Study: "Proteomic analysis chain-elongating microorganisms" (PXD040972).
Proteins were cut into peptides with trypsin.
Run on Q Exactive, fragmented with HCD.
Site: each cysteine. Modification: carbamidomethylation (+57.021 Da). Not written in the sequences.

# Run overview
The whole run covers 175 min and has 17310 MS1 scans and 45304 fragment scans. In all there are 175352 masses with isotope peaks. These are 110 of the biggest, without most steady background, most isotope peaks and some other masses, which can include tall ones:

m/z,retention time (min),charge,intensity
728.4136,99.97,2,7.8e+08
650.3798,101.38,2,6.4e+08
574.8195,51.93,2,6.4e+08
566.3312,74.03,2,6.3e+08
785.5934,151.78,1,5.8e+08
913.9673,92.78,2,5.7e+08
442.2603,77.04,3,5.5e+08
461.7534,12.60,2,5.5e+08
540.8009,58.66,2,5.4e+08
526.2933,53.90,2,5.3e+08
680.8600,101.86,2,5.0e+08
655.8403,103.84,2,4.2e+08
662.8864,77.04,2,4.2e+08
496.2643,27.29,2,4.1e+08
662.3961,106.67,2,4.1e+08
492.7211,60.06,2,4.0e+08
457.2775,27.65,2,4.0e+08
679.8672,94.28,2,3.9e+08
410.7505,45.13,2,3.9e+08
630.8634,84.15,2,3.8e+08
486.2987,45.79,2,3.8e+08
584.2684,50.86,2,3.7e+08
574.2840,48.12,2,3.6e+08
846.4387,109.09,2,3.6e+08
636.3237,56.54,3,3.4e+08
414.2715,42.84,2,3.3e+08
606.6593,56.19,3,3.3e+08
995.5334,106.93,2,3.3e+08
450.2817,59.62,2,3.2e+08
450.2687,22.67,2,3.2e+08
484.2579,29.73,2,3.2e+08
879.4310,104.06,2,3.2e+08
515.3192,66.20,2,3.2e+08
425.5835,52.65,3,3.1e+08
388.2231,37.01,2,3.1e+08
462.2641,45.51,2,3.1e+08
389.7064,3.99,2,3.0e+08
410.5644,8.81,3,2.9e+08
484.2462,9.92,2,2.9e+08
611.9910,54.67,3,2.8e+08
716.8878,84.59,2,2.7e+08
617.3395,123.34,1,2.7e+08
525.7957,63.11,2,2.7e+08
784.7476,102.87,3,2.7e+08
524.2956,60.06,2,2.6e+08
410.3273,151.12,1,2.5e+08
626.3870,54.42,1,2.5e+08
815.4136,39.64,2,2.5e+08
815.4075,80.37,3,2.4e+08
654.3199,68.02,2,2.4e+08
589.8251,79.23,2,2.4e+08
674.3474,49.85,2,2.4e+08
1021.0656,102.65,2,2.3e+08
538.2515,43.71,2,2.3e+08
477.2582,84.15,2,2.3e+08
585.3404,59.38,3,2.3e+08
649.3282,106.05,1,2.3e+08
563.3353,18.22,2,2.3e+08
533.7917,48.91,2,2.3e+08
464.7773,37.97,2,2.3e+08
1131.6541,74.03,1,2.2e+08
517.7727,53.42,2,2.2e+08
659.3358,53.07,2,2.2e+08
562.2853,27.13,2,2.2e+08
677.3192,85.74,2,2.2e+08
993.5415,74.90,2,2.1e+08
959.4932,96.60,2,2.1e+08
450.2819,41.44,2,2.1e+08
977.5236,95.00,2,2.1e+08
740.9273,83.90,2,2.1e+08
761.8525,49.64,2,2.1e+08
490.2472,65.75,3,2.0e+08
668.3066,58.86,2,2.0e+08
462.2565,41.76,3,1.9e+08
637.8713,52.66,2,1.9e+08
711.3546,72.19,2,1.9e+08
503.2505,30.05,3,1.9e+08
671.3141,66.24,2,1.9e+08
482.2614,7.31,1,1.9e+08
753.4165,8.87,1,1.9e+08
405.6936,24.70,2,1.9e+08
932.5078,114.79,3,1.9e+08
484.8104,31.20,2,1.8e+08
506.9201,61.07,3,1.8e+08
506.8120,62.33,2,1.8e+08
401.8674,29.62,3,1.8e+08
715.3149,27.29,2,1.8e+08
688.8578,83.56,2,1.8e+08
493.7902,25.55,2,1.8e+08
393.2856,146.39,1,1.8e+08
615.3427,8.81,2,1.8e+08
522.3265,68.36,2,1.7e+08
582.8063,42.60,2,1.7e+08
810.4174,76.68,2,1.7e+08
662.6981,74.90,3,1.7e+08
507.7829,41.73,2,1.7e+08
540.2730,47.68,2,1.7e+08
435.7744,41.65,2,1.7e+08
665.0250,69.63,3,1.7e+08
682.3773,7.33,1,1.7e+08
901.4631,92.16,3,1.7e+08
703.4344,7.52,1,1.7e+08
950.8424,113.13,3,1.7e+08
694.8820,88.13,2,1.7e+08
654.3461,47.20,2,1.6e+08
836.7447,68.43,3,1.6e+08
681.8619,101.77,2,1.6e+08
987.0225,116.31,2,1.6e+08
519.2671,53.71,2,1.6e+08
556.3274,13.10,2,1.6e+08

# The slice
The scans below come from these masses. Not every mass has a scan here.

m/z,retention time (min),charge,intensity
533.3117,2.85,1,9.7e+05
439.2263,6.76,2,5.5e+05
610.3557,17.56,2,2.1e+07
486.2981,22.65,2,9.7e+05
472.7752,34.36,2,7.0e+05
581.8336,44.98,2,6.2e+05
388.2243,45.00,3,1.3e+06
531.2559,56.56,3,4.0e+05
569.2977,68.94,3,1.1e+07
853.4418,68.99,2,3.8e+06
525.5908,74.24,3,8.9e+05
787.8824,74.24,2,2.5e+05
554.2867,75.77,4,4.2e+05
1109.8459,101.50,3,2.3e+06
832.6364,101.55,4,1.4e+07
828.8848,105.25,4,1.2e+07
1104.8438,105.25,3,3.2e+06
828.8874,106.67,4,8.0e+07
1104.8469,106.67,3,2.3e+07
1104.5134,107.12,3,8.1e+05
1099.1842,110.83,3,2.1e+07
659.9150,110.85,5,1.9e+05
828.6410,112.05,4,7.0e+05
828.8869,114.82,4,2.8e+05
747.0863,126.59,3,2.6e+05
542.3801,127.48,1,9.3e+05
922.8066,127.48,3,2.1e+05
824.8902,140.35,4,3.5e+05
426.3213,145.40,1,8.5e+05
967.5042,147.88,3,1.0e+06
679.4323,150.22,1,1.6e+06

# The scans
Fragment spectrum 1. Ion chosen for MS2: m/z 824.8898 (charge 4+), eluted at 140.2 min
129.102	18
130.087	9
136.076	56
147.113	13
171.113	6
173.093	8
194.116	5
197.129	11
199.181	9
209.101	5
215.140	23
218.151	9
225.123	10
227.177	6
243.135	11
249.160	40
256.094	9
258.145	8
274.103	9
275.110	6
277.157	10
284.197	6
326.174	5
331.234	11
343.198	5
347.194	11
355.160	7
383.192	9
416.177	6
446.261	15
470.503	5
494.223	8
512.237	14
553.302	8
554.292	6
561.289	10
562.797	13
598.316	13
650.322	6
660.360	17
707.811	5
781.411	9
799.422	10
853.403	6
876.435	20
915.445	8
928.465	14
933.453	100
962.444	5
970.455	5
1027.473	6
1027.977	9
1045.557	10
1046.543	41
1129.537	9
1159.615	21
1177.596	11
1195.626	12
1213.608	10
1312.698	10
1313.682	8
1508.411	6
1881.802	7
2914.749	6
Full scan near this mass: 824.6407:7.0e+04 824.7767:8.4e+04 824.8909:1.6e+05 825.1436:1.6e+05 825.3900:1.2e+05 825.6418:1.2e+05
Matched peaks: 147.113 (y1+ +K) | 347.194 (y3+ +AE) | 876.435 (y8+) | 1046.543 (y10+ +GI) | 1177.596 (y11+ +M) | 970.455 (y17++) | 1027.977 (y18++ +D) | 277.157 (b2+ +IY) | 1129.537 (b10+) | 853.403 (b15++) | 129.102 (y1-H2O+) | 130.087 (y1-NH3+) | 258.145 (y2-H2O+) | 249.160 (a2+) | 284.197 (internal GLI) | 343.198 (internal GITA) | 136.076 (imm(Y))
Proposed peptide: IYDAMLHDGLIDSFNNYHMGITAEN(deam)IAEK (confidence 75%) / IYDAMLHDGLIDSFNNYHMIGTAEN(deam)IAEK (confidence 5%)
The peaks leave doubt about the order of one residue pair.

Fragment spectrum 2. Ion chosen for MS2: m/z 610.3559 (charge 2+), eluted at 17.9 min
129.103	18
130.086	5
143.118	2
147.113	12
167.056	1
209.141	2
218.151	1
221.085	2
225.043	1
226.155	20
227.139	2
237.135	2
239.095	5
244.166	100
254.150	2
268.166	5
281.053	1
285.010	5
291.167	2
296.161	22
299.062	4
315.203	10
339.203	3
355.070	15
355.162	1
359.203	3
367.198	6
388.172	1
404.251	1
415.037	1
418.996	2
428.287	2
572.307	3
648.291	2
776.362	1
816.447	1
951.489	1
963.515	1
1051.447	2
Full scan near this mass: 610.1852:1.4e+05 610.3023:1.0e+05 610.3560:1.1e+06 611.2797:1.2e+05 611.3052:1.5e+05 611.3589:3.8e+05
Matched peaks: 147.113 (y1+ +K) | 291.167 (y3+ +SG) | 404.251 (y4+ +I) | 963.515 (y9+) | 129.103 (y1-H2O+) | 130.086 (y1-NH3+)
Proposed peptide: KKDTVMIISGK (confidence 90%)

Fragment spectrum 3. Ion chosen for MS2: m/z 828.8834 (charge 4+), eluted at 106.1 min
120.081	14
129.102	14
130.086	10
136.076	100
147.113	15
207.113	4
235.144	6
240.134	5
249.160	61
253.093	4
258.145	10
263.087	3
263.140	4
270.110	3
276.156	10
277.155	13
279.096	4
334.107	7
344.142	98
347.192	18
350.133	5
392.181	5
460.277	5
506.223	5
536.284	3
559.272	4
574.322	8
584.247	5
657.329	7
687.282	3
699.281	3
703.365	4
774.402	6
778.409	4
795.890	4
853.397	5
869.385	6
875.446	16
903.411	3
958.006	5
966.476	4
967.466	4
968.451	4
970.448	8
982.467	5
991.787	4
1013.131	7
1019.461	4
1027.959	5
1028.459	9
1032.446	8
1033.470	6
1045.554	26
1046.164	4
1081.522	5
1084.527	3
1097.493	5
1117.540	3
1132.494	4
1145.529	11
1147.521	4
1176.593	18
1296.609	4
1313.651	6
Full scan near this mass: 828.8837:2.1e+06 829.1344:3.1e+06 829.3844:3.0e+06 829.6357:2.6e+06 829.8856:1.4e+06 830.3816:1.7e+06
Matched peaks: 147.113 (y1+ +K) | 276.156 (y2+ +E) | 347.192 (y3+ +A) | 460.277 (y4+ +I) | 574.322 (y5+ +N) | 703.365 (y6+ +E) | 774.402 (y7+ +A) | 875.446 (y8+ +T) | 1045.554 (y10+ +GI) | 1176.593 (y11+ +M) | 1313.651 (y12+ +H) | 657.329 (y12++) | 795.890 (y14++ +NY) | 853.397 (y15++ +N(deam)) | 970.448 (y17++ +SF) | 1027.959 (y18++ +D) | 277.155 (b2+ +IY) | 392.181 (b3+ +D) | 1032.446 (b9+) | 1145.529 (b10+ +L) | 1013.131 (b27+++) | 129.102 (y1-H2O+) | 130.086 (y1-NH3+) | 258.145 (y2-H2O+) | 968.451 (b9-CH4SO+) | 249.160 (a2+) | 1117.540 (a10+) | 253.093 (internal HD) | 279.096 (internal YD) | 334.107 (internal DAM(ox)) | 350.133 (internal YDA) | 120.081 (imm(F)) | 136.076 (imm(Y)) | 1028.459 (y18++ iso1)
Proposed peptide: IYDAM(ox)LHDGLIDSFN(deam)NYHMGITAENIAEK (confidence 80%) / IYDAM(ox)LHDGLIDSFNN(deam)YHMGITAENIAEK (confidence 15%)
The fragments leave the site open.

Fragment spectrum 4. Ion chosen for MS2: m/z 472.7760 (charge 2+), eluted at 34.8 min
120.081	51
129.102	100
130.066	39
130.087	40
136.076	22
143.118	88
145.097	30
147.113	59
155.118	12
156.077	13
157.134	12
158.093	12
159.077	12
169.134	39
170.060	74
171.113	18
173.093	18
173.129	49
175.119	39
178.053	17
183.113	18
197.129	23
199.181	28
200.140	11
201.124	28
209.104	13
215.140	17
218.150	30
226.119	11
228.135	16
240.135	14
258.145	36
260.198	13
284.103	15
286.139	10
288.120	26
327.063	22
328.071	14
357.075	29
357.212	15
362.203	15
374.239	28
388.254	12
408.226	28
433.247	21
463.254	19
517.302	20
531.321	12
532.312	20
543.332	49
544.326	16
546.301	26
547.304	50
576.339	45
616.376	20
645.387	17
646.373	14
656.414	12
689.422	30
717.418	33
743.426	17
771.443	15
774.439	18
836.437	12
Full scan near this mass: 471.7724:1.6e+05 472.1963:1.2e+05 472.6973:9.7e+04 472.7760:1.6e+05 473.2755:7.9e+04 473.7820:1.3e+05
Matched peaks: 147.113 (y1+ +K) | 218.150 (y2+ +A) | 433.247 (y4+ +NT) | 532.312 (y5+ +V) | 645.387 (y6+ +L) | 774.439 (y7+ +E) | 171.113 (b2+ +GI) | 129.102 (y1-H2O+) | 130.087 (y1-NH3+) | 200.140 (y2-H2O+) | 201.124 (y2-NH3+) | 258.145 (y5-NH3++) | 143.118 (a2+)
Proposed peptide: GIELVNTAK (confidence 90%)

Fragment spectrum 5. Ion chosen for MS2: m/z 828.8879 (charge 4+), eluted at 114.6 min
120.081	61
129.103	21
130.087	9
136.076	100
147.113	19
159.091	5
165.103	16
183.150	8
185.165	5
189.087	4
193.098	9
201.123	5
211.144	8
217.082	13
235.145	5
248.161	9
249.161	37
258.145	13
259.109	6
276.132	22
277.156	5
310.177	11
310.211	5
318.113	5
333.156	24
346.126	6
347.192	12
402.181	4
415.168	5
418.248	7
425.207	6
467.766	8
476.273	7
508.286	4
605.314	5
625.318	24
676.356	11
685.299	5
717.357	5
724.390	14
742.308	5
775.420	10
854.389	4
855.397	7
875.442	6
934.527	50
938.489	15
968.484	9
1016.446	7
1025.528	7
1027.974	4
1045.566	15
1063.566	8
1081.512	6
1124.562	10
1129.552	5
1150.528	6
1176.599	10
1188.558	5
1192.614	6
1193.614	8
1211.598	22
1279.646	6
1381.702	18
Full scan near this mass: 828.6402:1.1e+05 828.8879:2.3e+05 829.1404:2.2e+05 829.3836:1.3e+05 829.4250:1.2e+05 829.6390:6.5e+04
Matched peaks: 147.113 (y1+ +K) | 347.192 (y3+ +AE) | 875.442 (y8+) | 1045.566 (y10+ +GI) | 277.156 (b2+ +IY) | 1016.446 (b9+) | 1129.552 (b10+ +L) | 129.103 (y1-H2O+) | 130.087 (y1-NH3+) | 258.145 (y2-H2O+) | 249.161 (a2+) | 318.113 (internal DAM) | 120.081 (imm(F)) | 136.076 (imm(Y))
Proposed peptide: IYDAMLHDGLIDSFNNYHM(ox)GITAENIAEK isolated at M+1 (confidence 45%) / IYDAM(ox)LHDGLIDSFNNYHMGITAENIAEK isolated at M+1 (confidence 30%) / IYDAMLHDGLIDSFNN(deam)YHM(ox)GITAENIAEK (confidence 5%) / IYDAMLHDGLIDSFN(deam)NYHM(ox)GITAENIAEK (confidence 5%)

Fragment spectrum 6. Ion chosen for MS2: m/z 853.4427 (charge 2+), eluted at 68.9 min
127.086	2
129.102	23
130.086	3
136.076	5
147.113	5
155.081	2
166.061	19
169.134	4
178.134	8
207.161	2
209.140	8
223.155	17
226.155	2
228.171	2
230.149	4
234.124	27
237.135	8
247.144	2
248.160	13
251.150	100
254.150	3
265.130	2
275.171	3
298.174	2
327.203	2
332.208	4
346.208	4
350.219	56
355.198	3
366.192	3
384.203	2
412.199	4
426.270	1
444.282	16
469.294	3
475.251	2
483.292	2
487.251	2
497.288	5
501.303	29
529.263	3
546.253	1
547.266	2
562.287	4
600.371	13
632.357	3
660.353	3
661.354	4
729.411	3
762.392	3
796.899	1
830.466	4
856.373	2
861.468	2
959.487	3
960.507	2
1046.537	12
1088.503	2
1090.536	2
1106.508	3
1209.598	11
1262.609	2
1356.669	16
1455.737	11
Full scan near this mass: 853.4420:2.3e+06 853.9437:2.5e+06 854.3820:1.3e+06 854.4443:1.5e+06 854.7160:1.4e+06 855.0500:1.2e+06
Matched peaks: 147.113 (y1+ +K) | 248.160 (y2+ +T) | 444.282 (y4+ +PV) | 501.303 (y5+ +G) | 600.371 (y6+ +V) | 729.411 (y7+ +E) | 830.466 (y8+ +T) | 1046.537 (y10+ +SE) | 1209.598 (y11+ +Y) | 1356.669 (y12+ +F) | 1455.737 (y13+ +V) | 796.899 (y14++ +H) | 251.150 (b2+ +LH) | 350.219 (b3+ +V) | 497.288 (b4+ +F) | 660.353 (b5+ +Y) | 1106.508 (b9+) | 1262.609 (b11+ +VG) | 129.102 (y1-H2O+) | 130.086 (y1-NH3+) | 230.149 (y2-H2O+) | 426.270 (y4-H2O+) | 483.292 (y5-H2O+) | 332.208 (b3-H2O+) | 1088.503 (b9-H2O+) | 223.155 (a2+) | 469.294 (a4+) | 632.357 (a5+) | 127.086 (internal GP-CO) | 155.081 (internal GP) | 209.140 (internal HV-CO) | 237.135 (internal HV) | 247.144 (internal VF) | 254.150 (internal VGP) | 298.174 (internal PVT) | 355.198 (internal GPVT) | 384.203 (internal HVF) | 547.266 (internal HVFY) | 136.076 (imm(Y))
Proposed peptide: LHVFYSETEVGPVTK (confidence 99%)

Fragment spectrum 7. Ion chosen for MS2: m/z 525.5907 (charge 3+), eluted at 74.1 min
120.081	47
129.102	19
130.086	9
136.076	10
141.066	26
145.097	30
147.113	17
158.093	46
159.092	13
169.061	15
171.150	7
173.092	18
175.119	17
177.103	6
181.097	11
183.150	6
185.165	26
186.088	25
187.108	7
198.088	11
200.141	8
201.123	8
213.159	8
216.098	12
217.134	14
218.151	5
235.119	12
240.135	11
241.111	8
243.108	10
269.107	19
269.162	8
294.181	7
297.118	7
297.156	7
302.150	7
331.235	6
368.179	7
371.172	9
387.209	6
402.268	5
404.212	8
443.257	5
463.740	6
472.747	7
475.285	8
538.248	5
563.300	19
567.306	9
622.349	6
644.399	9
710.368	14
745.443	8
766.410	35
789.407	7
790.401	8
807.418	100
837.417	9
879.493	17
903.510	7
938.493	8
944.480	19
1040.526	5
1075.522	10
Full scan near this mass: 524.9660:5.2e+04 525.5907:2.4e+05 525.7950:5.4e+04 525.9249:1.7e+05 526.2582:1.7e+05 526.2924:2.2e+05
Matched peaks: 175.119 (y1+ +R) | 563.300 (y5+) | 710.368 (y6+ +F) | 807.418 (y7+ +P) | 404.212 (y7++) | 944.480 (y8+ +H) | 472.747 (y8++) | 1075.522 (y9+ +M) | 186.088 (b2+ +NA) | 243.108 (b3+ +G) | 789.407 (y7-H2O+) | 790.401 (y7-NH3+) | 463.740 (y8-H2O++) | 169.061 (b2-NH3+) | 297.118 (b4-NH3+) | 158.093 (a2+) | 187.108 (internal SV) | 198.088 (internal GAS-H2O) | 201.123 (internal SI) | 216.098 (internal GAS) | 235.119 (internal HP) | 241.111 (internal MH-CO) | 269.107 (internal MH) | 302.150 (internal PFG) | 368.179 (internal VMH) | 120.081 (imm(F))
Proposed peptide: NAGASVMHPFGSIMR (confidence 99%)

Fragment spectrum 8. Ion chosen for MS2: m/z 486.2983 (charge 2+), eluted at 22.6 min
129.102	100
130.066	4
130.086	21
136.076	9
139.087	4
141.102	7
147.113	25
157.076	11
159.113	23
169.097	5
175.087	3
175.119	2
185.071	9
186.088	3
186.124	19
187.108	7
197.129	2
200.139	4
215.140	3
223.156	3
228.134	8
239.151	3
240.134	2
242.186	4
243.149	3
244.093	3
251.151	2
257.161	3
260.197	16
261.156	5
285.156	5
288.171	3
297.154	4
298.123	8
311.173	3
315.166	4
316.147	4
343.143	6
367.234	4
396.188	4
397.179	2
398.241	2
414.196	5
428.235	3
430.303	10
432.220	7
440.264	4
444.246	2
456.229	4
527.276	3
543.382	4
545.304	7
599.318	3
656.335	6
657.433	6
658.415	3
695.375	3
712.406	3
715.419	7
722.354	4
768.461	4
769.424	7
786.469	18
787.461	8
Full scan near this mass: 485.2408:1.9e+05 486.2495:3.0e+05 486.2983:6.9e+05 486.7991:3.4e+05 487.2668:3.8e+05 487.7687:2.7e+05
Matched peaks: 147.113 (y1+ +K) | 260.197 (y2+ +L) | 430.303 (y4+ +GI) | 543.382 (y5+ +I) | 657.433 (y6+ +N) | 786.469 (y7+ +E) | 186.124 (b2+ +GK) | 315.166 (b3+ +E) | 599.318 (b6+ +NIG) | 712.406 (b7+ +I) | 129.102 (y1-H2O+) | 130.086 (y1-NH3+) | 242.186 (y2-H2O+) | 768.461 (y7-H2O+) | 169.097 (b2-NH3+) | 297.154 (b3-H2O+) | 695.375 (b7-NH3+) | 285.156 (internal NIG) | 398.241 (internal NIGI) | 414.196 (internal ENIG)
Proposed peptide: GKENIGILK (confidence 99%)

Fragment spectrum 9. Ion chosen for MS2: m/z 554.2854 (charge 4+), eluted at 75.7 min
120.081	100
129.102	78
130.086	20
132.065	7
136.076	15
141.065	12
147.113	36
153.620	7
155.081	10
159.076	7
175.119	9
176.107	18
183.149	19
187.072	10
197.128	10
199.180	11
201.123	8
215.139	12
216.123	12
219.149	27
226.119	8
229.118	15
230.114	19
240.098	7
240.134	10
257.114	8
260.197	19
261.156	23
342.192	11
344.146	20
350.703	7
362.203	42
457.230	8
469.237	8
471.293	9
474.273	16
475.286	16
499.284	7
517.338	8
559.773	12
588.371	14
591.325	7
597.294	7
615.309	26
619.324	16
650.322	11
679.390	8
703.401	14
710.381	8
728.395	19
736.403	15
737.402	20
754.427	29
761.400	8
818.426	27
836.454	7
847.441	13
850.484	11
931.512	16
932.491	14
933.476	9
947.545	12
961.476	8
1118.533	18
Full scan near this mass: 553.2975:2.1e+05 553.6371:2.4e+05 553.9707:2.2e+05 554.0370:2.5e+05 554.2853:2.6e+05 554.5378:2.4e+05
Matched peaks: 147.113 (y1+ +K) | 260.197 (y2+ +L) | 517.338 (y4+ +EK) | 761.400 (y6+ +ED) | 1118.533 (y10+) | 559.773 (y10++) | 754.427 (b7+) | 129.102 (y1-H2O+) | 130.086 (y1-NH3+) | 679.390 (b6-H2O+) | 219.149 (a2+) | 120.081 (imm(F))
Proposed peptide: FVIHTVGPIMGEGNEDEKLK isolated at M+1 (confidence 90%)

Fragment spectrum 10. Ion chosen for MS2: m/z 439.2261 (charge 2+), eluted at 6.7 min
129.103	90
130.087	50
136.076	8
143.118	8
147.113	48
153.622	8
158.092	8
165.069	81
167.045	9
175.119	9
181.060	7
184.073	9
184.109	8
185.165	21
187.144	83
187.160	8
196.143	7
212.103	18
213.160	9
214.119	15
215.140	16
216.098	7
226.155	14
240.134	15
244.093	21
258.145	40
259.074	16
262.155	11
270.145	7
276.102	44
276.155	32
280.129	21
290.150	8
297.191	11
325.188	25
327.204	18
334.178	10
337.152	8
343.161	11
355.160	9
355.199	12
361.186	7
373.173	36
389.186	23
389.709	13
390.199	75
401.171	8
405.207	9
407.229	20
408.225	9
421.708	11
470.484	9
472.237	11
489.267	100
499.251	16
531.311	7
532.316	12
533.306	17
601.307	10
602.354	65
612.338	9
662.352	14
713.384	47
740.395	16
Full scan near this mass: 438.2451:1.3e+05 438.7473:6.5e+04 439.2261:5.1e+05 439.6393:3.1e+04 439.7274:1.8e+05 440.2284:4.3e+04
Matched peaks: 147.113 (y1+ +K) | 276.155 (y2+ +E) | 390.199 (y3+ +N) | 489.267 (y4+ +V) | 602.354 (y5+ +I) | 276.102 (b2+ +M(ox)Q) | 389.186 (b3+ +I) | 129.103 (y1-H2O+) | 130.087 (y1-NH3+) | 258.145 (y2-H2O+) | 373.173 (y3-NH3+) | 472.237 (y4-NH3+) | 713.384 (y6-NH3+) | 212.103 (b2-CH4SO+) | 259.074 (b2-NH3+) | 325.188 (b3-CH4SO+) | 407.229 (precursor-CH4SO++) | 185.165 (internal IV-CO) | 213.160 (internal IV) | 214.119 (internal VN) | 216.098 (internal NE-CO) | 244.093 (internal NE) | 327.204 (internal IVN) | 343.161 (internal VNE)
Proposed peptide: M(ox)QIVNEK (confidence 99%)

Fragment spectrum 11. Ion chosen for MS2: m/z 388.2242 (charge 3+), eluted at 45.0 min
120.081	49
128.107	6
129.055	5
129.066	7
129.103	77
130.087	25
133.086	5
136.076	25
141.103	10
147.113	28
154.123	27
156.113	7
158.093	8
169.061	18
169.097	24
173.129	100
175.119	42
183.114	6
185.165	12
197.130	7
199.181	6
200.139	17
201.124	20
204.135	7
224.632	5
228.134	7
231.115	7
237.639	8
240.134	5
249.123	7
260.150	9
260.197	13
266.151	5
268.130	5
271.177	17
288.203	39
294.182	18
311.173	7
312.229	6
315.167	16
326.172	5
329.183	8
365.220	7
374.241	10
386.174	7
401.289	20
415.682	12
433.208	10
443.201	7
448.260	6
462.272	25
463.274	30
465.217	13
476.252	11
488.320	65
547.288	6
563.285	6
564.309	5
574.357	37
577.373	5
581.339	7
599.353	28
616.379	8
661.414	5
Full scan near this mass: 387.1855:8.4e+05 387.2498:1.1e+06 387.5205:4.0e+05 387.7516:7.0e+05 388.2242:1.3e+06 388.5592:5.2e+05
Matched peaks: 175.119 (y1+ +R) | 288.203 (y2+ +L) | 401.289 (y3+ +L) | 488.320 (y4+ +S) | 616.379 (y5+ +Q) | 200.139 (b2+ +AK) | 329.183 (b3+ +E) | 476.252 (b4+ +F) | 547.288 (b5+ +A) | 158.093 (y1-NH3+) | 271.177 (y2-NH3+) | 599.353 (y5-NH3+) | 183.114 (b2-NH3+) | 311.173 (b3-H2O+) | 120.081 (imm(F))
Proposed peptide: AKEFAQSLLR (confidence 99%)

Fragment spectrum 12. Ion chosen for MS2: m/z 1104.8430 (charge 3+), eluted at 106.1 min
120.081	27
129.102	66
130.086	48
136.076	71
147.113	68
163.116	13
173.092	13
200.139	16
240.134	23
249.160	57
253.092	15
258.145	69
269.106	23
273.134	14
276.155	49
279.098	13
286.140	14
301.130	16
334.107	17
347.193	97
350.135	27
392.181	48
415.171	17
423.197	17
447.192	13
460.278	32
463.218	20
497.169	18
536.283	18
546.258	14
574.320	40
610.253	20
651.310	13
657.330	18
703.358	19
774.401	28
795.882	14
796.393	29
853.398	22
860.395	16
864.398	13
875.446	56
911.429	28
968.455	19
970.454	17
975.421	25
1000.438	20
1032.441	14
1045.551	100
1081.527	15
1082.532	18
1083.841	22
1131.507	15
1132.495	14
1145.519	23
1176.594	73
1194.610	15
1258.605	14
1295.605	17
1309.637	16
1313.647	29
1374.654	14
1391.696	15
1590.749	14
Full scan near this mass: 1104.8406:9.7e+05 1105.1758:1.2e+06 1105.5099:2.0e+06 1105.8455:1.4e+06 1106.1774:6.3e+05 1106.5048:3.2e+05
Matched peaks: 147.113 (y1+ +K) | 276.155 (y2+ +E) | 347.193 (y3+ +A) | 460.278 (y4+ +I) | 574.320 (y5+ +N) | 703.358 (y6+ +E) | 774.401 (y7+ +A) | 875.446 (y8+ +T) | 1045.551 (y10+ +GI) | 1176.594 (y11+ +M) | 1313.647 (y12+ +H) | 657.330 (y12++) | 1590.749 (y14+ +NY) | 795.882 (y14++) | 853.398 (y15++ +N(deam)) | 970.454 (y17++ +SF) | 1295.605 (y23++) | 392.181 (b3+ +IYD) | 463.218 (b4+ +A) | 610.253 (b5+ +M(ox)) | 860.395 (b7+ +LH) | 975.421 (b8+ +D) | 1032.441 (b9+ +G) | 1145.519 (b10+ +L) | 1258.605 (b11+ +I) | 1000.438 (b17++) | 129.102 (y1-H2O+) | 130.086 (y1-NH3+) | 258.145 (y2-H2O+) | 546.258 (b5-CH4SO+) | 796.393 (b7-CH4SO+) | 911.429 (b8-CH4SO+) | 1081.527 (b10-CH4SO+) | 1194.610 (b11-CH4SO+) | 1309.637 (b12-CH4SO+) | 249.160 (a2+) | 173.092 (internal TA) | 253.092 (internal HD) | 269.106 (internal HM) | 273.134 (internal YH-CO) | 279.098 (internal YD) | 286.140 (internal DGL) | 301.130 (internal YH) | 334.107 (internal DAM(ox)) | 350.135 (internal YDA) | 415.171 (internal NYH) | 423.197 (internal LHDG) | 447.192 (internal DAM(ox)L) | 497.169 (internal YDAM(ox)) | 120.081 (imm(F)) | 136.076 (imm(Y)) | 1082.532 (b10-CH4SO+ iso1)
Proposed peptide: IYDAM(ox)LHDGLIDSFN(deam)NYHMGITAENIAEK (confidence 95%)

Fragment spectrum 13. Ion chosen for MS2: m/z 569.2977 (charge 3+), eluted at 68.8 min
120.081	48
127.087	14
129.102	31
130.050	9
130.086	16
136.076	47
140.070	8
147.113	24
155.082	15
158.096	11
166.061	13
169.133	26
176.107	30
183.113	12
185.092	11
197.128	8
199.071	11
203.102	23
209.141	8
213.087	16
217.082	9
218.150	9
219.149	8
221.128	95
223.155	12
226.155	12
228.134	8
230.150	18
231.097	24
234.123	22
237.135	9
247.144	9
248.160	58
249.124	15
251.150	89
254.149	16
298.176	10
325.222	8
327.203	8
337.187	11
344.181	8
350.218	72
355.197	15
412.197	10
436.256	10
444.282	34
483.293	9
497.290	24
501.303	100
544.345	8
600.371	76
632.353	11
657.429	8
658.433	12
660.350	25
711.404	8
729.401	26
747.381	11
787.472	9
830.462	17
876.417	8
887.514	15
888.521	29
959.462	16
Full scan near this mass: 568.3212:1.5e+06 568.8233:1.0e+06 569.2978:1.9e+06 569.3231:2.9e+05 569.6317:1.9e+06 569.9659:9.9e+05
The same neutral mass as scan 6, at another charge and at about the same time. The peaks in common include scan 6's b4+, b5+, y1+, y2+, y4+, y5+, y6+ and y8+.
Matched peaks: 147.113 (y1+ +K) | 248.160 (y2+ +T) | 444.282 (y4+ +PV) | 501.303 (y5+ +G) | 600.371 (y6+ +V) | 830.462 (y8+ +TE) | 251.150 (b2+ +LH) | 350.218 (b3+ +V) | 497.290 (b4+ +F) | 660.350 (b5+ +Y) | 747.381 (b6+ +S) | 876.417 (b7+ +E) | 129.102 (y1-H2O+) | 130.086 (y1-NH3+) | 230.150 (y2-H2O+) | 483.293 (y5-H2O+) | 711.404 (y7-H2O+) | 959.462 (b8-H2O+) | 223.155 (a2+) | 632.353 (a5+) | 127.087 (internal GP-CO) | 155.082 (internal GP) | 169.133 (internal PV-CO) | 197.128 (internal PV) | 199.071 (internal SE-H2O) | 203.102 (internal ET-CO) | 209.141 (internal HV-CO) | 213.087 (internal ET-H2O) | 217.082 (internal SE) | 219.149 (internal VF-CO) | 231.097 (internal ET) | 237.135 (internal HV) | 247.144 (internal VF) | 254.149 (internal VGP) | 298.176 (internal PVT) | 355.197 (internal GPVT) | 120.081 (imm(F)) | 136.076 (imm(Y))
Proposed peptide: LHVFYSETEVGPVTK (confidence 99%)

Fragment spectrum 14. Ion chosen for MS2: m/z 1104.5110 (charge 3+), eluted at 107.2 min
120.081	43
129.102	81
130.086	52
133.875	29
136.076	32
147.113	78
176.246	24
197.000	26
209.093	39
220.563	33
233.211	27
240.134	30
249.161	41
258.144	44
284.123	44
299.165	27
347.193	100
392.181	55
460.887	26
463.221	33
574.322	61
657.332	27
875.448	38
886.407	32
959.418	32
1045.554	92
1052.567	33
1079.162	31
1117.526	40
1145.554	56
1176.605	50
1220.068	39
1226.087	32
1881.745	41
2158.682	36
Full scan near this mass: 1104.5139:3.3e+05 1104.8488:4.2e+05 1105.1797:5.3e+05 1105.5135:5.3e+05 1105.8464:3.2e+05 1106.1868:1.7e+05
Relative to scan 12, the neutral mass is about 1.00 Da lighter. Recurring here: scan 12's b4+, y1+, y3+, y5+, y8+, y10+, y11+ and y12++.
Matched peaks: 147.113 (y1+ +K) | 347.193 (y3+ +AE) | 574.322 (y5+ +NI) | 875.448 (y8+ +TAE) | 1045.554 (y10+ +GI) | 1176.605 (y11+ +M) | 657.332 (y12++ +H) | 392.181 (b3+ +IYD) | 463.221 (b4+ +A) | 129.102 (y1-H2O+) | 130.086 (y1-NH3+) | 258.144 (y2-H2O+) | 249.161 (a2+) | 120.081 (imm(F)) | 136.076 (imm(Y))
Proposed peptide: IYDAM(ox)LHDGLIDSFNNYHMGITAENIAEK (confidence 85%) / IYDAMLHDGLIDSFNNYHM(ox)GITAENIAEK (confidence 5%)
The fragments leave the site open.

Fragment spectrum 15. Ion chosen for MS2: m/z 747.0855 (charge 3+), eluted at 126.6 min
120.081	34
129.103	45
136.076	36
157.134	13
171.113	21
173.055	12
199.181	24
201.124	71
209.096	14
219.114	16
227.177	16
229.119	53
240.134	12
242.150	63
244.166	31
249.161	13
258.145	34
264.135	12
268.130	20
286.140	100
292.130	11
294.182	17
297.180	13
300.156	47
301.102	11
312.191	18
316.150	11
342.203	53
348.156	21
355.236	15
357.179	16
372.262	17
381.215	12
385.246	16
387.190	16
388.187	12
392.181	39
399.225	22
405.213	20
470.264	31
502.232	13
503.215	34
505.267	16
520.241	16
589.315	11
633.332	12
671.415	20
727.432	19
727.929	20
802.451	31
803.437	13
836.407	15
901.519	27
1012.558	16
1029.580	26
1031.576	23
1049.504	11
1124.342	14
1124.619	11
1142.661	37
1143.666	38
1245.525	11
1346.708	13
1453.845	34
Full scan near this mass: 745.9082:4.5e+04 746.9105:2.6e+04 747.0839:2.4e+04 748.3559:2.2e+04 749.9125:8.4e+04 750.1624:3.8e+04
Matched peaks: 244.166 (y2+ +PK) | 372.262 (y3+ +K) | 671.415 (y6+ +GLE) | 802.451 (y7+ +M) | 901.519 (y8+ +V) | 1029.580 (y9+ +Q) | 1142.661 (y10+ +L) | 1453.845 (y13+ +PTI) | 727.432 (y13++) | 173.055 (b2+ +DG) | 286.140 (b3+ +I) | 399.225 (b4+ +L) | 470.264 (b5+ +A) | 129.103 (y1-H2O+) | 355.236 (y3-NH3+) | 242.150 (y4-H2O++) | 1012.558 (y9-NH3+) | 268.130 (b3-H2O+) | 381.215 (b4-H2O+) | 258.145 (a3+) | 294.182 (internal PTI-H2O) | 300.156 (internal LAD) | 312.191 (internal PTI) | 316.150 (internal DIS) | 387.190 (internal ADIS) | 727.929 (y13++ iso1) | 1143.666 (y10+ iso1)
Proposed peptide: DGILADISPTILQVMGLEKPK isolated at M+1 (confidence 99%)

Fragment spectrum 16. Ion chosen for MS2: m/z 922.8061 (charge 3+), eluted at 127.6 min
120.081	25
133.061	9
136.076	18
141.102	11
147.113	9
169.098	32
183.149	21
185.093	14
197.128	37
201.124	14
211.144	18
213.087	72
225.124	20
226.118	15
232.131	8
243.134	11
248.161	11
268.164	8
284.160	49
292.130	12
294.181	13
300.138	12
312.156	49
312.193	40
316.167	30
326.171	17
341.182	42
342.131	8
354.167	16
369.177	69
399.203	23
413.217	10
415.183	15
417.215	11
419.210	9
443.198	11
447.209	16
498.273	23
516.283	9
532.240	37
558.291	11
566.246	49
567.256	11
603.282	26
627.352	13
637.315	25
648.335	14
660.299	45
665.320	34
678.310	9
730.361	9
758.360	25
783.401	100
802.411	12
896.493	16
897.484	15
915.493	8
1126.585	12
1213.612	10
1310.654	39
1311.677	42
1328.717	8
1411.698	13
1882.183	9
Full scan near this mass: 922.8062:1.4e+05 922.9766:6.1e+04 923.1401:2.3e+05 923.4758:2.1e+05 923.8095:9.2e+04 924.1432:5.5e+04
Matched peaks: 147.113 (y1+ +K) | 248.161 (y2+ +T) | 558.291 (y4+ +YF) | 783.401 (y6+ +PQ) | 896.493 (y7+ +I) | 1126.585 (y9+ +TE) | 1213.612 (y10+ +S) | 1310.654 (y11+ +P) | 1411.698 (y12+ +T) | 243.134 (b2+ +Q(deam)I) | 802.411 (y14-H2O++) | 225.124 (b2-H2O+) | 354.167 (b3-H2O+) | 566.246 (b5-H2O+) | 665.320 (b6-H2O+) | 294.181 (internal PIT-H2O) | 312.156 (internal PDV) | 312.193 (internal PIT) | 316.167 (internal PAF) | 342.131 (internal EPD) | 413.217 (internal PAFP) | 415.183 (internal PSTE) | 627.352 (internal PAFPIT) | 120.081 (imm(F)) | 136.076 (imm(Y))
Proposed peptide: Q(deam)IEPDVM(ox)PAFPITPSTEIPQYFTK (confidence 75%) / QIEPDVM(ox)PAFPITPSTEIPQYFTK isolated at M+1 (confidence 15%)
The extra dalton could be deamidation or an isotope peak.

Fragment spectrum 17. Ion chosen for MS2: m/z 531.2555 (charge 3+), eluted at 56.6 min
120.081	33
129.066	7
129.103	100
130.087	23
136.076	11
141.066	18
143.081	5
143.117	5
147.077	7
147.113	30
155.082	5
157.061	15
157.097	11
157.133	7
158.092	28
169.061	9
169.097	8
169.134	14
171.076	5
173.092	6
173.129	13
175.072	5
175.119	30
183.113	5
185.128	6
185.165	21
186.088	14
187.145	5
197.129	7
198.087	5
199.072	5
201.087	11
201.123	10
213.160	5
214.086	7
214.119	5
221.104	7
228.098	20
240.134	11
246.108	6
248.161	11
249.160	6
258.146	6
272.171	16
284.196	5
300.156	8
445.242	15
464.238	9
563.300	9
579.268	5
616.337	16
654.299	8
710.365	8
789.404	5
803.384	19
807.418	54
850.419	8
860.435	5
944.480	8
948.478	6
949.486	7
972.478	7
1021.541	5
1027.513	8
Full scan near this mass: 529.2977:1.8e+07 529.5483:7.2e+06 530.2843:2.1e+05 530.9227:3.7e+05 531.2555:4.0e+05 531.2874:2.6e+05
Matched peaks: 175.119 (y1+ +R) | 563.300 (y5+) | 710.365 (y6+ +F) | 807.418 (y7+ +P) | 944.480 (y8+ +H) | 186.088 (b2+ +NA) | 789.404 (y7-H2O+) | 1027.513 (y9-CH4SO+) | 169.061 (b2-NH3+) | 158.092 (a2+) | 240.134 (internal ASV-H2O) | 258.146 (internal ASV) | 120.081 (imm(F))
Proposed peptide: NAGASVM(ox)HPFGSIMR isolated at M+1 (confidence 90%)

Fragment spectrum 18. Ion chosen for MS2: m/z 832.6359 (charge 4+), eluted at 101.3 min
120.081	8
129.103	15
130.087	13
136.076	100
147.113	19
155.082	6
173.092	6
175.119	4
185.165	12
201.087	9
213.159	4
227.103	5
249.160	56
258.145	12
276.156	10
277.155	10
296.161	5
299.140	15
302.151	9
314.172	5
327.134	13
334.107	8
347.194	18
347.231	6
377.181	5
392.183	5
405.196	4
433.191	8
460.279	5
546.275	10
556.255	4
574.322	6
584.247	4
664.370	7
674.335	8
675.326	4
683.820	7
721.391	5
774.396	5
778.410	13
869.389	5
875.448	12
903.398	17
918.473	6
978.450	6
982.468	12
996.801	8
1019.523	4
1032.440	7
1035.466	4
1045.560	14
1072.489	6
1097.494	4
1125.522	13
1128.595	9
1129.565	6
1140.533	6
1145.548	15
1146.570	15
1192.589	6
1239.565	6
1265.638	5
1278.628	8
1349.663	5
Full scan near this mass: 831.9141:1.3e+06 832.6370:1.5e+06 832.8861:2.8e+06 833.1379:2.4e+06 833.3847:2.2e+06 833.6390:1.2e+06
Against scan 14, this peptide measures about 16.00 Da heavier. Recurring here: that scan's b3+, y1+, y3+, y5+, y8+ and y10+. Shifted by that mass: that scan's y11+ to 1192.589.
Matched peaks: 147.113 (y1+ +K) | 276.156 (y2+ +E) | 347.194 (y3+ +A) | 460.279 (y4+ +I) | 574.322 (y5+ +N) | 774.396 (y7+ +AE) | 875.448 (y8+ +T) | 1045.560 (y10+ +GI) | 1192.589 (y11+ +M(ox)) | 1035.466 (y18++) | 277.155 (b2+ +IY) | 392.183 (b3+ +D) | 1032.440 (b9+) | 129.103 (y1-H2O+) | 130.087 (y1-NH3+) | 258.145 (y2-H2O+) | 1128.595 (y11-CH4SO+) | 249.160 (a2+) | 155.082 (internal TA-H2O) | 173.092 (internal TA) | 201.087 (internal AE) | 296.161 (internal IAE-H2O) | 314.172 (internal IAE) | 334.107 (internal DAM(ox)) | 120.081 (imm(F)) | 136.076 (imm(Y))
Proposed peptide: IYDAM(ox)LHDGLIDSFNNYHM(ox)GITAENIAEK (confidence 98%)

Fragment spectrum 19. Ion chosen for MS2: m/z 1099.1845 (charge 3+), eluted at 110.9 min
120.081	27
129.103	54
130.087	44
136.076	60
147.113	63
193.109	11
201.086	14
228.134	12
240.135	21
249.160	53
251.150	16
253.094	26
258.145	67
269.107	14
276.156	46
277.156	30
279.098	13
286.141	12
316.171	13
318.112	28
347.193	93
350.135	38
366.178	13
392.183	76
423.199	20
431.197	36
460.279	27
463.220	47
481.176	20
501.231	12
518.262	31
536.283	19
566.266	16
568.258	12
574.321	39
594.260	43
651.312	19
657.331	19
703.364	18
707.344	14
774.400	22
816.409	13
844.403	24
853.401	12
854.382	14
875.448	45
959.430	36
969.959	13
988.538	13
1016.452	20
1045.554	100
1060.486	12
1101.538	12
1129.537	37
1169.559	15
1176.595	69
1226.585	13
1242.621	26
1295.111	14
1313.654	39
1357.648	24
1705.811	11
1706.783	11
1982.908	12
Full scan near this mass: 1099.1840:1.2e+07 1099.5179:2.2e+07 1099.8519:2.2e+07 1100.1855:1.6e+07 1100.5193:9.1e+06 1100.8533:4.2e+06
Relative to scan 14, the neutral mass is about 15.98 Da lighter. Shared peaks include that scan's b4+, y1+, y3+, y5+, y8+, y10+, y11+ and y12++.
Matched peaks: 147.113 (y1+ +K) | 276.156 (y2+ +E) | 347.193 (y3+ +A) | 460.279 (y4+ +I) | 574.321 (y5+ +N) | 703.364 (y6+ +E) | 774.400 (y7+ +A) | 875.448 (y8+ +T) | 988.538 (y9+ +I) | 1045.554 (y10+ +G) | 1176.595 (y11+ +M) | 1313.654 (y12+ +H) | 657.331 (y12++) | 969.959 (y17++) | 1226.585 (y22++) | 1295.111 (y23++ +H) | 277.156 (b2+ +IY) | 392.183 (b3+ +D) | 463.220 (b4+ +A) | 594.260 (b5+ +M) | 707.344 (b6+ +L) | 844.403 (b7+ +H) | 959.430 (b8+ +D) | 1016.452 (b9+ +G) | 1129.537 (b10+ +L) | 1242.621 (b11+ +I) | 1357.648 (b12+ +D) | 853.401 (b15++ +SFN) | 1982.908 (b17+ +NY) | 1060.486 (b18++ +H) | 129.103 (y1-H2O+) | 130.087 (y1-NH3+) | 258.145 (y2-H2O+) | 249.160 (a2+) | 566.266 (a5+) | 816.409 (a7+) | 1101.538 (a10+) | 201.086 (internal AE) | 228.134 (internal NI) | 251.150 (internal LH) | 253.094 (internal HD) | 269.107 (internal HM) | 279.098 (internal YD) | 286.141 (internal DGL) | 316.171 (internal AML) | 318.112 (internal DAM) | 350.135 (internal YDA) | 366.178 (internal LHD) | 423.199 (internal LHDG) | 431.197 (internal DAML) | 481.176 (internal YDAM) | 120.081 (imm(F)) | 136.076 (imm(Y))
Proposed peptide: IYDAMLHDGLIDSFNNYHMGITAENIAEK (confidence 99%)

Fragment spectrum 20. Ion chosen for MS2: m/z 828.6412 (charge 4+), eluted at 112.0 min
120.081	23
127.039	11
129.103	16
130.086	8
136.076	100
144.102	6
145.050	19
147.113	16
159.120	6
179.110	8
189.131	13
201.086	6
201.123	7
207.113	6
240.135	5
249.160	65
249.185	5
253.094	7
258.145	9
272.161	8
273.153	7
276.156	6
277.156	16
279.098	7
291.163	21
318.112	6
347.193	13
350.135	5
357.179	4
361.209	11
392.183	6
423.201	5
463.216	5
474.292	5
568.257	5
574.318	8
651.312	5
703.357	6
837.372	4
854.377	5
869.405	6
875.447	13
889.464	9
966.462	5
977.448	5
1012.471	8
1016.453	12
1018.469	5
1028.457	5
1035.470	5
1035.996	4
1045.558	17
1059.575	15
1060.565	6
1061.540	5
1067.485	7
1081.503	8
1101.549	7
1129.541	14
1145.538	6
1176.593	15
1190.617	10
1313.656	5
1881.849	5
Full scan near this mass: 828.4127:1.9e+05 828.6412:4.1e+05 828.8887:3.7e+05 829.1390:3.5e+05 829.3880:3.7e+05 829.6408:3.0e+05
Same neutral mass as scan 14, at another charge, but 5 min later. A modification may sit on another residue here, which would move the fragments between the two sites. Shared peaks include that scan's b3+, b4+, y1+, y3+, y5+, y8+ and y10+.
Matched peaks: 147.113 (y1+ +K) | 276.156 (y2+ +E) | 347.193 (y3+ +A) | 574.318 (y5+ +NI) | 703.357 (y6+ +E) | 875.447 (y8+ +TA) | 1045.558 (y10+ +GI) | 1035.470 (y18++) | 1012.471 (y27+++) | 277.156 (b2+ +IY) | 392.183 (b3+ +D) | 463.216 (b4+ +A) | 1016.453 (b9+) | 1129.541 (b10+ +L) | 129.103 (y1-H2O+) | 130.086 (y1-NH3+) | 258.145 (y2-H2O+) | 249.160 (a2+) | 1101.549 (a10+) | 201.086 (internal AE) | 253.094 (internal HD) | 272.161 (internal GIT) | 279.098 (internal YD) | 318.112 (internal DAM) | 350.135 (internal YDA) | 357.179 (internal ENI) | 423.201 (internal LHDG) | 120.081 (imm(F)) | 136.076 (imm(Y))
Proposed peptide: IYDAMLHDGLIDSFNNYHM(ox)GITAENIAEK (confidence 55%) / IYDAM(ox)LHDGLIDSFNNYHMGITAENIAEK (confidence 25%) / IYDAMLHDGLIDSFNNYH(ox)MGITAENIAEK (confidence 10%)
The fragments leave the site open.

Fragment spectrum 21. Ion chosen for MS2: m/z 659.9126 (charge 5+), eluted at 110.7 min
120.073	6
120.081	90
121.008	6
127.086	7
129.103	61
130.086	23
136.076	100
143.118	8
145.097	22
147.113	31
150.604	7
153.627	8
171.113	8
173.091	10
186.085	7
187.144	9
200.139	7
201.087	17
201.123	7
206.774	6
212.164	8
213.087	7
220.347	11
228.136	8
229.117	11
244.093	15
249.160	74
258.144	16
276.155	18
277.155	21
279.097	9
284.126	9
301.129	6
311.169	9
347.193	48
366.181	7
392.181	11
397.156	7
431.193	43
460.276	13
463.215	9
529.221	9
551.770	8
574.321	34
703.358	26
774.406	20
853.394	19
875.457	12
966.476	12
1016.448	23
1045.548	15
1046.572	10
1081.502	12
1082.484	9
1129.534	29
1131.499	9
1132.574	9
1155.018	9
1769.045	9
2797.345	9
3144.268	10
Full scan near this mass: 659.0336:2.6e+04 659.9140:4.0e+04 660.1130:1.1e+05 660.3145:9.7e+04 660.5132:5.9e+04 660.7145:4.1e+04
Same neutral mass as scan 19, at another charge and at about the same time. The peaks in common include scan 19's y2+, y3+, y4+, y5+, y6+, y7+, y8+ and y10+.
Matched peaks: 147.113 (y1+ +K) | 276.155 (y2+ +E) | 347.193 (y3+ +A) | 460.276 (y4+ +I) | 574.321 (y5+ +N) | 703.358 (y6+ +E) | 774.406 (y7+ +A) | 875.457 (y8+ +T) | 1045.548 (y10+ +GI) | 277.155 (b2+ +IY) | 392.181 (b3+ +D) | 463.215 (b4+ +A) | 1016.448 (b9+) | 1129.534 (b10+ +L) | 853.394 (b15++) | 129.103 (y1-H2O+) | 130.086 (y1-NH3+) | 258.144 (y2-H2O+) | 249.160 (a2+) | 143.118 (internal GL-CO) | 145.097 (internal TA-CO) | 171.113 (internal GL) | 173.091 (internal TA) | 200.139 (internal NI-CO) | 201.087 (internal AE) | 201.123 (internal ID-CO) | 228.136 (internal NI) | 229.117 (internal ID) | 244.093 (internal EN) | 279.097 (internal YD) | 301.129 (internal YH) | 431.193 (internal DAML) | 120.081 (imm(F)) | 136.076 (imm(Y))
Proposed peptide: IYDAMLHDGLIDSFNNYHMGITAENIAEK (confidence 99%)

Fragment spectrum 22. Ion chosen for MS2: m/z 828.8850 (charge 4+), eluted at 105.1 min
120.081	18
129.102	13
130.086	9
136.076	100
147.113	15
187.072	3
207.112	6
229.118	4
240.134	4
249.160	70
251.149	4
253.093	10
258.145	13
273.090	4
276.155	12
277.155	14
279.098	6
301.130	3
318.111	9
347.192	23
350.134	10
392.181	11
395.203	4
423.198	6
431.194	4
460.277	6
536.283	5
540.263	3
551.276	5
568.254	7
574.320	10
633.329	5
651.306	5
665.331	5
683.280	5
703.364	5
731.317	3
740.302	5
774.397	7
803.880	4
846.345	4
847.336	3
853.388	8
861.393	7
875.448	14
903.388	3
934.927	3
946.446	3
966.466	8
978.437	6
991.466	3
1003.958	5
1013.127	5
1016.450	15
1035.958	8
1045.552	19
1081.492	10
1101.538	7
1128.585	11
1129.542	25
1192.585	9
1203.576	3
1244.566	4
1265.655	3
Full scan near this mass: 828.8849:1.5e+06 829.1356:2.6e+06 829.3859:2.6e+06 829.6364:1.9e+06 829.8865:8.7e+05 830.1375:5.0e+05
Same neutral mass as scan 12, in a different charge state. A modification may sit on another residue here, which would move the fragments between the two sites. The peaks in common include that scan's y2+, y3+, y4+, y5+, y6+, y7+, y8+ and y10+.
Matched peaks: 147.113 (y1+ +K) | 276.155 (y2+ +E) | 347.192 (y3+ +A) | 460.277 (y4+ +I) | 574.320 (y5+ +N) | 703.364 (y6+ +E) | 774.397 (y7+ +A) | 875.448 (y8+ +T) | 1045.552 (y10+ +GI) | 1192.585 (y11+ +M(ox)) | 665.331 (y12++ +H) | 803.880 (y14++ +NY) | 861.393 (y15++ +N(deam)) | 934.927 (y16++ +F) | 978.437 (y17++ +S) | 1035.958 (y18++ +D) | 277.155 (b2+ +IY) | 392.181 (b3+ +D) | 1016.450 (b9+) | 1129.542 (b10+ +L) | 1013.127 (b27+++) | 129.102 (y1-H2O+) | 130.086 (y1-NH3+) | 258.145 (y2-H2O+) | 1128.585 (y11-CH4SO+) | 1265.655 (y12-CH4SO+) | 633.329 (y12-CH4SO++) | 946.446 (y17-CH4SO++) | 1003.958 (y18-CH4SO++) | 249.160 (a2+) | 1101.538 (a10+) | 187.072 (internal DA) | 229.118 (internal ID) | 251.149 (internal LH) | 253.093 (internal HD) | 279.098 (internal YD) | 301.130 (internal YH) | 318.111 (internal DAM) | 350.134 (internal YDA) | 423.198 (internal LHDG) | 431.194 (internal DAML) | 120.081 (imm(F)) | 136.076 (imm(Y))
Proposed peptide: IYDAMLHDGLIDSFN(deam)NYHM(ox)GITAENIAEK (confidence 85%) / IYDAMLHDGLIDSFNN(deam)YHM(ox)GITAENIAEK (confidence 10%)
The fragments leave the site open.

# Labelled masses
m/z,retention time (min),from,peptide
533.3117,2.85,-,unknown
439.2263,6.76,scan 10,M(ox)QIVNEK
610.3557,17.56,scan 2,KKDTVMIISGK
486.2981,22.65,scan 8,GKENIGILK
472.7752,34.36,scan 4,GIELVNTAK
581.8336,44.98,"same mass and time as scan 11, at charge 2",AKEFAQSLLR
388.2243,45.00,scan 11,AKEFAQSLLR
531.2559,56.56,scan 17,NAGASVM(ox)HPFGSIMR isolated at M+1
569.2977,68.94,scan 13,LHVFYSETEVGPVTK
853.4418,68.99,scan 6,LHVFYSETEVGPVTK
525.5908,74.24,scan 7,NAGASVMHPFGSIMR
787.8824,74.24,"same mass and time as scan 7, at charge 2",NAGASVMHPFGSIMR
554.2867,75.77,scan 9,FVIHTVGPIMGEGNEDEKLK isolated at M+1
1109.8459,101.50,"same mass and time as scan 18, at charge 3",IYDAM(ox)LHDGLIDSFNNYHM(ox)GITAENIAEK
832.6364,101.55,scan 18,IYDAM(ox)LHDGLIDSFNNYHM(ox)GITAENIAEK
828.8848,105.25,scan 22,IYDAMLHDGLIDSFN(deam)NYHM(ox)GITAENIAEK (site uncertain)
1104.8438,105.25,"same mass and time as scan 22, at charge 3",IYDAMLHDGLIDSFN(deam)NYHM(ox)GITAENIAEK (site uncertain)
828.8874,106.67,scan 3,IYDAM(ox)LHDGLIDSFN(deam)NYHMGITAENIAEK (site uncertain)
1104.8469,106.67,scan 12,IYDAM(ox)LHDGLIDSFN(deam)NYHMGITAENIAEK
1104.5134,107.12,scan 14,IYDAM(ox)LHDGLIDSFNNYHMGITAENIAEK (site uncertain)
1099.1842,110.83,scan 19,IYDAMLHDGLIDSFNNYHMGITAENIAEK
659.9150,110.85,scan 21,IYDAMLHDGLIDSFNNYHMGITAENIAEK
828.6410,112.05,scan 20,IYDAMLHDGLIDSFNNYHM(ox)GITAENIAEK (site uncertain)
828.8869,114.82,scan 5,IYDAMLHDGLIDSFNNYHM(ox)GITAENIAEK isolated at M+1 (modification uncertain)
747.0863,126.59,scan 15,DGILADISPTILQVMGLEKPK isolated at M+1
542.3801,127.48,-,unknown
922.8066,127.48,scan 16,Q(deam)IEPDVM(ox)PAFPITPSTEIPQYFTK (uncertain)
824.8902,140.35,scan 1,IYDAMLHDGLIDSFNNYHMGITAEN(deam)IAEK (uncertain)
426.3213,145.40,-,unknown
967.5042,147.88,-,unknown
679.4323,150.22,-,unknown